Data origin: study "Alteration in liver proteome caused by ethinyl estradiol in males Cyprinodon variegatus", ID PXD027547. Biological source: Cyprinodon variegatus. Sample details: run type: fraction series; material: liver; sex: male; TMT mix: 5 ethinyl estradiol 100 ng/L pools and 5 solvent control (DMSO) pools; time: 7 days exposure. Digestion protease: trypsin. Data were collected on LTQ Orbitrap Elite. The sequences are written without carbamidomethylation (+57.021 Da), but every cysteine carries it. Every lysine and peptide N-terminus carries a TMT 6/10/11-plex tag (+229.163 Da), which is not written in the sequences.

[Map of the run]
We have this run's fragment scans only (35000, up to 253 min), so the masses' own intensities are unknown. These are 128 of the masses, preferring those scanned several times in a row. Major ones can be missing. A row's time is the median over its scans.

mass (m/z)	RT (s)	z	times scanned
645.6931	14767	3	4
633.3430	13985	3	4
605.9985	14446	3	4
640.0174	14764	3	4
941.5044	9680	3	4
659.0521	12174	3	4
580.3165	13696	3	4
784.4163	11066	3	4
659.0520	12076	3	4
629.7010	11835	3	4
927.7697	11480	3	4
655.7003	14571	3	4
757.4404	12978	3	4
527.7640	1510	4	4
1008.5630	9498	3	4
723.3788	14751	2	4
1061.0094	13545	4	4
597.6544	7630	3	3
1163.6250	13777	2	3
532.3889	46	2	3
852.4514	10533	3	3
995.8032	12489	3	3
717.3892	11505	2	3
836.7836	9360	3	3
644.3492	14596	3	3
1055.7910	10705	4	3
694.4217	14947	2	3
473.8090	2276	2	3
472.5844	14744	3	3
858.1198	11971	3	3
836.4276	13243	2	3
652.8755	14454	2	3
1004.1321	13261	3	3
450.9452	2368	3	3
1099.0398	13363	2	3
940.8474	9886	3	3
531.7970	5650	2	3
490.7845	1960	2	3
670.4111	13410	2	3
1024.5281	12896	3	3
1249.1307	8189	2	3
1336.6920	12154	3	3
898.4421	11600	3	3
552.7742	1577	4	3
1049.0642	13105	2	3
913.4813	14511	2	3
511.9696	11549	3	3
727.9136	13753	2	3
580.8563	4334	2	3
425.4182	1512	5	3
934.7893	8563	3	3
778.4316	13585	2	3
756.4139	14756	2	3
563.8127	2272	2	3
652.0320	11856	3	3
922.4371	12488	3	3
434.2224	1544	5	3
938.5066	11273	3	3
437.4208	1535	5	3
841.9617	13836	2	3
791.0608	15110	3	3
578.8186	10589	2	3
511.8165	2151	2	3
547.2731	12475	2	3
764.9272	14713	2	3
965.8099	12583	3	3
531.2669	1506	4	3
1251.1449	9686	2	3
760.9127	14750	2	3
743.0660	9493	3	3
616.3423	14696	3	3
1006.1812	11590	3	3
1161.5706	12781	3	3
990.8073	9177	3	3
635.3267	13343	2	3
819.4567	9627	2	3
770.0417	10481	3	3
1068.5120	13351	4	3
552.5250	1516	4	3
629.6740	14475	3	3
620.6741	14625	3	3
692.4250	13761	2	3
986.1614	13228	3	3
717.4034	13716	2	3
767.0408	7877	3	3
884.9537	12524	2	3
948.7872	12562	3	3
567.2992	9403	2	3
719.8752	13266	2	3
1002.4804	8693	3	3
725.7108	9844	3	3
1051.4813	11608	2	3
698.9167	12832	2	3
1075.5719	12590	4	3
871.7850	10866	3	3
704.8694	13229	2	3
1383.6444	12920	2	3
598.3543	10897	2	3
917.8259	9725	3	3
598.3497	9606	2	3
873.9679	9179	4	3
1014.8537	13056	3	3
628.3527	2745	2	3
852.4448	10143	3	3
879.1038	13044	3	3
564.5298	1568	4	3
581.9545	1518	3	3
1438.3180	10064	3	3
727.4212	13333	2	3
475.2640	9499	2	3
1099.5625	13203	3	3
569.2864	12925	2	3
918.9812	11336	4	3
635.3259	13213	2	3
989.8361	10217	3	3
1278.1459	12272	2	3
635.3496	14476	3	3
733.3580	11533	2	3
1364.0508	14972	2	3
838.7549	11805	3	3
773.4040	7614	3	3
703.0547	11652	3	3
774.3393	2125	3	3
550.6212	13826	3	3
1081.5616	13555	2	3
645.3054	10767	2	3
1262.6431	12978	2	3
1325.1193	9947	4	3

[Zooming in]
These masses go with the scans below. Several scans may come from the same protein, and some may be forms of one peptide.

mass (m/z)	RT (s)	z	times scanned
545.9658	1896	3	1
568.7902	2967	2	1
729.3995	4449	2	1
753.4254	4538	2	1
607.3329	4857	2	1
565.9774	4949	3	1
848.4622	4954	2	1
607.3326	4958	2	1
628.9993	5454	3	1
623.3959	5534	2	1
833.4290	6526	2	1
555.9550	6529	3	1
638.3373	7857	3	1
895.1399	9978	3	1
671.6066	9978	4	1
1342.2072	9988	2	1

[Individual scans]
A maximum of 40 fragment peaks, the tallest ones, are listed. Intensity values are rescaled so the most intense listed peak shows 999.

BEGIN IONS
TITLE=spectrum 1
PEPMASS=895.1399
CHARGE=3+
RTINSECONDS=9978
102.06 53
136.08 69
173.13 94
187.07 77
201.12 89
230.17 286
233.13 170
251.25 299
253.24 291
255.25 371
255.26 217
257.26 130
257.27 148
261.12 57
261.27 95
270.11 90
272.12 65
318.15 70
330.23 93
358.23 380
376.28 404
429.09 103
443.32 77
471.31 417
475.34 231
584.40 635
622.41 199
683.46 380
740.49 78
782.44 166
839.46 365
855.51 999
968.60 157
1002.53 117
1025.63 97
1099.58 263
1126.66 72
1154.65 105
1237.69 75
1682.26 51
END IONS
What it could be:
* QILVGDIGETVDDPYGCFVK	99%
Protein: Cofilin 2 (muscle) (A0A3Q2CLJ7)
Fragment annotation: 376.28 [y1]; 475.34 [y2]; 622.41 [y3]; 782.44 [y4]; 839.46 [y5]; 1002.53 [y6]; 1099.58 [y7]; 358.23 [b1]; 471.31 [b2]; 584.40 [b3]; 683.46 [b4]; 740.49 [b5]; 855.51 [b6]; 968.60 [b7]; 1025.63 [b8]; 1154.65 [b9]; 1237.69 [b10-H2O]; 330.23 [a1]; 443.32 [a2]; 1126.66 [a9]; 173.13 [internal TV-CO]; 187.07 [internal GE]; 201.12 [internal TV]; 233.13 [internal PY-CO]; 261.12 [internal PY]; 272.12 [internal VGD]; 318.15 [internal PYG]; 102.06 [imm(E)]; 136.08 [imm(Y)]; 230.17 [whole tag]

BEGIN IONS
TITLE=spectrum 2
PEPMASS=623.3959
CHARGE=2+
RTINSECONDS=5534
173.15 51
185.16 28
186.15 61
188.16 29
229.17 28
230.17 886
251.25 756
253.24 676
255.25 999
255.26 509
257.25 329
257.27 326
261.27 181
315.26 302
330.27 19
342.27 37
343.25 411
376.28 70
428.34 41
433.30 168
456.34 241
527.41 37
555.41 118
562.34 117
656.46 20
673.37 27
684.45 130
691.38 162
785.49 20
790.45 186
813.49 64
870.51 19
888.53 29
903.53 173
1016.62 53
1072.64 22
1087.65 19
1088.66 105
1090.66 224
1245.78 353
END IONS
What it could be:
* IIVEEGK	99%
Protein: Cofilin 2 (muscle) (A0A3Q2CLJ7)
Fragment annotation: 376.28 [y1]; 433.30 [y2]; 562.34 [y3]; 691.38 [y4]; 790.45 [y5]; 903.53 [y6]; 343.25 [b1]; 456.34 [b2]; 555.41 [b3]; 684.45 [b4]; 813.49 [b5]; 870.51 [b6]; 673.37 [y4-H2O]; 315.26 [a1]; 428.34 [a2]; 527.41 [a3]; 656.46 [a4]; 785.49 [a5]; 1245.78 [prec]; 230.17 [whole tag]

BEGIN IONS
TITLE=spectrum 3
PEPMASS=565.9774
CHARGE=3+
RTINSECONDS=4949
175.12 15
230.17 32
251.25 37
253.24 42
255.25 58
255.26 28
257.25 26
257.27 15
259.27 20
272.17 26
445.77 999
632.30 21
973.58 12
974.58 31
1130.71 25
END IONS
What it could be:
* CNQVVYPTEK	60%
Protein: LIM and SH3 domain protein 1 (A0A3Q2E3X3), if the peptide is right
Fragment annotation: 632.30 [b3]; 230.17 [whole tag]

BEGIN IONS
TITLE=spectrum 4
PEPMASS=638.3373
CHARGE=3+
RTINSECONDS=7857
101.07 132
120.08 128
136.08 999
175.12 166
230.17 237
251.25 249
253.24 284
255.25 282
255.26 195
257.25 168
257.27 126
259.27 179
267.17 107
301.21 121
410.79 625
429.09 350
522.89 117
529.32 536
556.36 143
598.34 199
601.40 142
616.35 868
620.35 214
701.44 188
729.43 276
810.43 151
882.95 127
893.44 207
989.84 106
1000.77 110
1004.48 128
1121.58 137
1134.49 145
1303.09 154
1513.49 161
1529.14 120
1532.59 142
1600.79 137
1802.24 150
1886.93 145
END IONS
What it could be:
* AIDSIYQGTDFQGIR	99%
Protein: Disintegrin and metalloproteinase domain-containing protein 10 (A0A3Q2CHF4)
Fragment annotation: 175.12 [y1]; 620.35 [y5]; 893.44 [y8]; 301.21 [b1]; 529.32 [b3]; 616.35 [b4]; 729.43 [b5]; 1004.48 [y9-NH3]; 598.34 [b4-H2O]; 701.44 [a5]; 101.07 [imm(Q)]; 120.08 [imm(F)]; 136.08 [imm(Y)]; 230.17 [whole tag]

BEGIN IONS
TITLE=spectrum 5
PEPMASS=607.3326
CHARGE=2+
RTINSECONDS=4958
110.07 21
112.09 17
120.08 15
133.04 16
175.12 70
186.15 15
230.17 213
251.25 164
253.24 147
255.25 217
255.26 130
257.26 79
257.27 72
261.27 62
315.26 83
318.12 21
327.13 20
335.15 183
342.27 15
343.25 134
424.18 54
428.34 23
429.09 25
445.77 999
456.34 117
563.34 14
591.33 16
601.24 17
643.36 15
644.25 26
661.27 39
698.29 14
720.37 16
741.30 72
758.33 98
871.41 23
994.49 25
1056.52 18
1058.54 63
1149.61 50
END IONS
What it could be:
* LLPPNDCR	99%
Protein: Cofilin 2 (muscle) (A0A3Q2CLJ7)
Fragment annotation: 175.12 [y1]; 335.15 [y2]; 661.27 [y5]; 758.33 [y6]; 871.41 [y7]; 343.25 [b1]; 456.34 [b2]; 318.12 [y2-NH3]; 644.25 [y5-NH3]; 741.30 [y6-NH3]; 315.26 [a1]; 428.34 [a2]; 327.13 [internal PND]; 424.18 [internal PPND]; 112.09 [imm(R-NH3)]; 133.04 [imm(C(cam))]; 230.17 [whole tag]

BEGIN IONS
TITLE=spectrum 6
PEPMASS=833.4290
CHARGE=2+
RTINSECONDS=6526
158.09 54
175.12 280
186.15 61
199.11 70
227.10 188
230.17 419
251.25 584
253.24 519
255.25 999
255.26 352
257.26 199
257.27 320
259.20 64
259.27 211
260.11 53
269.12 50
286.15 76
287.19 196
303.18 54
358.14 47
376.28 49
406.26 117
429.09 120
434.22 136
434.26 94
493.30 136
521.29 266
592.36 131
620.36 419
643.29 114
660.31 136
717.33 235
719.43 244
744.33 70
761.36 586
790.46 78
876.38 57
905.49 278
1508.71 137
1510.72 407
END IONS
What it could be:
* GFSVVADTPEMQR	99%
Protein: LIM and SH3 domain protein 1 (A0A3Q2E3X3)
Fragment annotation: 175.12 [y1]; 303.18 [y2]; 434.22 [y3]; 660.31 [y5]; 761.36 [y6]; 876.38 [y7]; 287.19 [b1]; 434.26 [b2]; 521.29 [b3]; 620.36 [b4]; 719.43 [b5]; 790.46 [b6]; 905.49 [b7]; 158.09 [y1-NH3]; 286.15 [y2-NH3]; 643.29 [y5-NH3]; 744.33 [y6-NH3]; 259.20 [a1]; 406.26 [a2]; 493.30 [a3]; 592.36 [a4]; 199.11 [internal TP]; 227.10 [internal PE]; 260.11 [internal MQ]; 358.14 [internal PEM]; 230.17 [whole tag]

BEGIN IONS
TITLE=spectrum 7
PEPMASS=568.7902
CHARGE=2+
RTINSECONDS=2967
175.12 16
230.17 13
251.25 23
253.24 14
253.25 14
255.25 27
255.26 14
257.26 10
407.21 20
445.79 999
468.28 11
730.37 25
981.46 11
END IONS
What it could be:
* THFDTMR	90%
Protein: Apolipoprotein C-I (A0A3Q2ECG4)
Fragment annotation: 175.12 [y1]; 407.21 [y3]; 468.28 [b2]; 730.37 [b4]; 230.17 [whole tag]

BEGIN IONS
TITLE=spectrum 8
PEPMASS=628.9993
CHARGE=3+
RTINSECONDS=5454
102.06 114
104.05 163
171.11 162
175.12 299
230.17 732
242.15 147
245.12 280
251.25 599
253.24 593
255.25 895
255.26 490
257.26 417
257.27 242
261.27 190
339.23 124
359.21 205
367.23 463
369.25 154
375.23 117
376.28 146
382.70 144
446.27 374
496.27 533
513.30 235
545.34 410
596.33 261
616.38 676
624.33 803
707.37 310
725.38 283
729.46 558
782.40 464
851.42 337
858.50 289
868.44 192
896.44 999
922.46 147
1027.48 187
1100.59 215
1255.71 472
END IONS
What it could be:
* HEQTGNMELAVALSR	99%
Protein: Dolichyl-diphosphooligosaccharide--protein glycosyltransferase 48 kDa subunit (A0A3Q2FLN6)
Fragment annotation: 175.12 [y1]; 375.23 [y3]; 446.27 [y4]; 545.34 [y5]; 616.38 [y6]; 729.46 [y7]; 858.50 [y8]; 367.23 [b1]; 496.27 [b2]; 624.33 [b3]; 725.38 [b4]; 782.40 [b5]; 896.44 [b6]; 1027.48 [b7]; 245.12 [y2-NH3]; 707.37 [b4-H2O]; 382.70 [b5-H2O++]; 339.23 [a1]; 596.33 [a3]; 171.11 [internal AV]; 242.15 [internal AVA]; 102.06 [imm(E)]; 104.05 [imm(M)]; 230.17 [whole tag]

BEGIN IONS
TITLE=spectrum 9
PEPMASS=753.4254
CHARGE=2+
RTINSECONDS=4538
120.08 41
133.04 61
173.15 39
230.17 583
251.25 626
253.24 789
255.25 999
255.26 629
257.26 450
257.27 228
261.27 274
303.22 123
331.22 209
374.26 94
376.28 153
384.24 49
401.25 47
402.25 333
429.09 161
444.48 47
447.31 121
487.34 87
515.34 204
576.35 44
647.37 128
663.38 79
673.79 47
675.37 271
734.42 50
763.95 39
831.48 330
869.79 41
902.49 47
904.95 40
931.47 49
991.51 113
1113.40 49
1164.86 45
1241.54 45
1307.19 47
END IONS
What it could be:
* TALCPASEAK	99%
Protein: Disintegrin and metalloproteinase domain-containing protein 10 (A0A3Q2CHF4)
Fragment annotation: 376.28 [y1]; 447.31 [y2]; 576.35 [y3]; 663.38 [y4]; 734.42 [y5]; 831.48 [y6]; 991.51 [y7]; 331.22 [b1]; 402.25 [b2]; 515.34 [b3]; 675.37 [b4]; 384.24 [b2-H2O]; 303.22 [a1]; 374.26 [a2]; 487.34 [a3]; 647.37 [a4]; 133.04 [imm(C(cam))]; 230.17 [whole tag]

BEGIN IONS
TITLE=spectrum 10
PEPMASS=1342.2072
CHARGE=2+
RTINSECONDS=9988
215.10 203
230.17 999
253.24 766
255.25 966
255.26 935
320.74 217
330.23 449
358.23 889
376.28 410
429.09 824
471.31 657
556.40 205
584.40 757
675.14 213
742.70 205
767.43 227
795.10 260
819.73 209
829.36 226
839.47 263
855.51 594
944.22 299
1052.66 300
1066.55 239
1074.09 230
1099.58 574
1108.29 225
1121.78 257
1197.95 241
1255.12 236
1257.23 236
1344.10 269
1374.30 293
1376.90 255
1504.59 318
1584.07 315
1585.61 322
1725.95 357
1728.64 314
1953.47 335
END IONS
Same neutral mass as scan 1, at another charge and at about the same time. Shared peaks include scan 1's b1, b2, b3, b6, y1, y5 and y7.
What it could be:
* QILVGDIGETVDDPYGCFVK	90%
Protein: Cofilin 2 (muscle) (A0A3Q2CLJ7)
Fragment annotation: 376.28 [y1]; 839.47 [y5]; 1099.58 [y7]; 358.23 [b1]; 471.31 [b2]; 584.40 [b3]; 855.51 [b6]; 330.23 [a1]; 556.40 [a3]; 230.17 [whole tag]

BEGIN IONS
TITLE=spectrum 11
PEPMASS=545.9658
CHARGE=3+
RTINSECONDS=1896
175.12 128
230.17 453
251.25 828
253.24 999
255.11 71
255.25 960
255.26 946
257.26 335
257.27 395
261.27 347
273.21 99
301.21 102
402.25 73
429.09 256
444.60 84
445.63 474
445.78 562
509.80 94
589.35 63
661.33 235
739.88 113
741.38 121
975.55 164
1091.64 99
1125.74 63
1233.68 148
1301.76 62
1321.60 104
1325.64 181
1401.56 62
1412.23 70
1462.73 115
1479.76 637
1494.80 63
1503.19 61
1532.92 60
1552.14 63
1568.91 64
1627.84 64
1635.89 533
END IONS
What it could be:
* ATSGDKTNNNR	90%
Protein: Disintegrin and metalloproteinase domain-containing protein 10 (A0A3Q2CHF4)
Fragment annotation: 175.12 [y1]; 975.55 [y6]; 301.21 [b1]; 402.25 [b2]; 661.33 [b5]; 509.80 [b6++]; 1233.68 [b8]; 273.21 [a1]; 1635.89 [prec]; 230.17 [whole tag]

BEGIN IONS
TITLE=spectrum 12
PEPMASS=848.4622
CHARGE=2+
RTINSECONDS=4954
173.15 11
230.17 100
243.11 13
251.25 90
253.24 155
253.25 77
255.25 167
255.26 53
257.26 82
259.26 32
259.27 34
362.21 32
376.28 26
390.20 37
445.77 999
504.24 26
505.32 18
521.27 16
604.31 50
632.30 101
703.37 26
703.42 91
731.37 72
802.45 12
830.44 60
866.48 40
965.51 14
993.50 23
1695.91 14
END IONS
What it could be:
* CNQVVYPTEK	99%
Protein: LIM and SH3 domain protein 1 (A0A3Q2E3X3)
Fragment annotation: 376.28 [y1]; 505.32 [y2]; 703.42 [y4]; 866.48 [y5]; 390.20 [b1]; 504.24 [b2]; 632.30 [b3]; 731.37 [b4]; 830.44 [b5]; 993.50 [b6]; 362.21 [a1]; 604.31 [a3]; 703.37 [a4]; 802.45 [a5]; 965.51 [a6]; 1695.91 [prec]; 230.17 [whole tag]

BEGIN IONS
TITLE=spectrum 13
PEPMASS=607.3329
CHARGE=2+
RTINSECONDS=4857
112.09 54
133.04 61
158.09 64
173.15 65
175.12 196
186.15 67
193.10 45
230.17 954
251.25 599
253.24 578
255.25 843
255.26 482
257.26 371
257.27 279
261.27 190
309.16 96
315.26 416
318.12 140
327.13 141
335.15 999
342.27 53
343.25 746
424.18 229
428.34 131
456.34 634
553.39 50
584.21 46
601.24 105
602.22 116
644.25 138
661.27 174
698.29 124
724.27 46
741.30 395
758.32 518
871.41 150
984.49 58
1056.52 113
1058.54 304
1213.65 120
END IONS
Same precursor as scan 5, but 2 min earlier. Recurring here: that scan's b1, b2, y1, y2, y5, y6 and y7.
What it could be:
* LLPPNDCR	99%
Protein: Cofilin 2 (muscle) (A0A3Q2CLJ7)
Fragment annotation: 175.12 [y1]; 335.15 [y2]; 661.27 [y5]; 758.32 [y6]; 871.41 [y7]; 343.25 [b1]; 456.34 [b2]; 553.39 [b3]; 158.09 [y1-NH3]; 318.12 [y2-NH3]; 644.25 [y5-NH3]; 741.30 [y6-NH3]; 315.26 [a1]; 428.34 [a2]; 1213.65 [prec]; 309.16 [internal PPN]; 327.13 [internal PND]; 424.18 [internal PPND]; 584.21 [internal PPNDC]; 112.09 [imm(R-NH3)]; 133.04 [imm(C(cam))]; 230.17 [whole tag]

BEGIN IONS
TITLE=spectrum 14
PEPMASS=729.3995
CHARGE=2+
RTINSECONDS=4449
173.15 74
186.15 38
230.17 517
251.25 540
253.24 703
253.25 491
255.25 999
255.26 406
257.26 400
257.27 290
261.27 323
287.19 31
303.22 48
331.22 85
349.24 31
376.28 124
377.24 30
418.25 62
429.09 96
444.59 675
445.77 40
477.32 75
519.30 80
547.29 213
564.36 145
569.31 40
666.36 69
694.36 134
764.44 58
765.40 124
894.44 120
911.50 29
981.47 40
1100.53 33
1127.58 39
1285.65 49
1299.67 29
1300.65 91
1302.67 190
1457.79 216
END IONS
What it could be:
* TSEFAESTK	99%
Protein: Apolipoprotein C-I (A0A3Q2ECG4)
Fragment annotation: 376.28 [y1]; 477.32 [y2]; 564.36 [y3]; 764.44 [y5]; 911.50 [y6]; 1127.58 [y8]; 331.22 [b1]; 418.25 [b2]; 547.29 [b3]; 694.36 [b4]; 765.40 [b5]; 894.44 [b6]; 981.47 [b7]; 303.22 [a1]; 519.30 [a3]; 666.36 [a4]; 1457.79 [prec]; 230.17 [whole tag]

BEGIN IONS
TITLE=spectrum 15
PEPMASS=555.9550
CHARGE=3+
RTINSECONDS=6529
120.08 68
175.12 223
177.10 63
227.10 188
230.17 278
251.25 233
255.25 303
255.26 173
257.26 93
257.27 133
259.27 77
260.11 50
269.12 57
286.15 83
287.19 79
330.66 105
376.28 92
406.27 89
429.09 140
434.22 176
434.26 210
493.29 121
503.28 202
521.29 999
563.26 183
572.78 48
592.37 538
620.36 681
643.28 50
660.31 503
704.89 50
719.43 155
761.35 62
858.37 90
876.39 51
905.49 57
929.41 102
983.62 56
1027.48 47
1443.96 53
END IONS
The same neutral mass as scan 6, at another charge and at about the same time. The peaks in common include scan 6's b3, b4, b5, b7, y1, y3, y5 and y7.
What it could be:
* GFSVVADTPEMQR	99%
Protein: LIM and SH3 domain protein 1 (A0A3Q2E3X3)
Fragment annotation: 175.12 [y1]; 434.22 [y3]; 563.26 [y4]; 660.31 [y5]; 330.66 [y5++]; 876.39 [y7]; 287.19 [b1]; 434.26 [b2]; 521.29 [b3]; 620.36 [b4]; 719.43 [b5]; 905.49 [b7]; 286.15 [y2-NH3]; 643.28 [y5-NH3]; 858.37 [y7-H2O]; 929.41 [y8-H2O]; 503.28 [b3-H2O]; 406.27 [a2]; 493.29 [a3]; 592.37 [a4]; 227.10 [internal PE]; 260.11 [internal MQ]; 120.08 [imm(F)]; 230.17 [whole tag]

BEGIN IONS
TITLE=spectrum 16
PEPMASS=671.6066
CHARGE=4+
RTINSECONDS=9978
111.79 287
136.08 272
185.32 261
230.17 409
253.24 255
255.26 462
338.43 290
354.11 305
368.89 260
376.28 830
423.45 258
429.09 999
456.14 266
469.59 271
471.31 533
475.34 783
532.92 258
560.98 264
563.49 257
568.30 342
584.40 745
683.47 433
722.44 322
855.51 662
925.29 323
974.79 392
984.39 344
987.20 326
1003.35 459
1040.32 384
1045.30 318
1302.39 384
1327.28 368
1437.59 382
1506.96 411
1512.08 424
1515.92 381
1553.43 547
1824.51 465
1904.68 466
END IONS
Same neutral mass as scan 1, in a different charge state and at about the same time. Shared peaks include that scan's b2, b3, b4, b6, y1 and y2.
What it could be:
* QILVGDIGETVDDPYGCFVK	90%
Protein: Cofilin 2 (muscle) (A0A3Q2CLJ7)
Fragment annotation: 376.28 [y1]; 475.34 [y2]; 471.31 [b2]; 584.40 [b3]; 683.47 [b4]; 855.51 [b6]; 136.08 [imm(Y)]; 230.17 [whole tag]

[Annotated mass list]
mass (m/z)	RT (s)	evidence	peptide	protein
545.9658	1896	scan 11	ATSGDKTNNNR	Disintegrin and metalloproteinase domain-containing protein 10 (A0A3Q2CHF4)
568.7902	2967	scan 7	THFDTMR	Apolipoprotein C-I (A0A3Q2ECG4)
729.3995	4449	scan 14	TSEFAESTK	Apolipoprotein C-I (A0A3Q2ECG4)
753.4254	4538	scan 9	TALCPASEAK	Disintegrin and metalloproteinase domain-containing protein 10 (A0A3Q2CHF4)
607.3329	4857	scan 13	LLPPNDCR	Cofilin 2 (muscle) (A0A3Q2CLJ7)
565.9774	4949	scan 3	CNQVVYPTEK (uncertain)	LIM and SH3 domain protein 1 (A0A3Q2E3X3), if the peptide is right
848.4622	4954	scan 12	CNQVVYPTEK	LIM and SH3 domain protein 1 (A0A3Q2E3X3)
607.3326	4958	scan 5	LLPPNDCR	Cofilin 2 (muscle) (A0A3Q2CLJ7)
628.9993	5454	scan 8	HEQTGNMELAVALSR	Dolichyl-diphosphooligosaccharide--protein glycosyltransferase 48 kDa subunit (A0A3Q2FLN6)
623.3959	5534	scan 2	IIVEEGK	Cofilin 2 (muscle) (A0A3Q2CLJ7)
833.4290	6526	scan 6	GFSVVADTPEMQR	LIM and SH3 domain protein 1 (A0A3Q2E3X3)
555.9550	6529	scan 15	GFSVVADTPEMQR	LIM and SH3 domain protein 1 (A0A3Q2E3X3)
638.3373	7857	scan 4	AIDSIYQGTDFQGIR	Disintegrin and metalloproteinase domain-containing protein 10 (A0A3Q2CHF4)
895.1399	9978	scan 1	QILVGDIGETVDDPYGCFVK	Cofilin 2 (muscle) (A0A3Q2CLJ7)
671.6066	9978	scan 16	QILVGDIGETVDDPYGCFVK	Cofilin 2 (muscle) (A0A3Q2CLJ7)
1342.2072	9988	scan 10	QILVGDIGETVDDPYGCFVK	Cofilin 2 (muscle) (A0A3Q2CLJ7)

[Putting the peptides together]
- Scans 1, 2, 5, 10, 13 and 16: 3 peptides of Cofilin 2 (muscle) (A0A3Q2CLJ7). These scans cover residues 47-81 of its 166 residues.
- Scans 4, 9 and 11: 3 peptides of Disintegrin and metalloproteinase domain-containing protein 10 (A0A3Q2CHF4). These scans cover residues 254-268, 423-433 and 542-551 of its 752 residues.
- Scans 6, 12 and 15: 2 peptides of LIM and SH3 domain protein 1 (A0A3Q2E3X3). These scans cover residues 8-17 and 97-109 of its 235 residues. Scan 3 may belong here too.
- Scans 7 and 14: 2 peptides of Apolipoprotein C-I (A0A3Q2ECG4). These scans cover residues 49-64 of its 83 residues.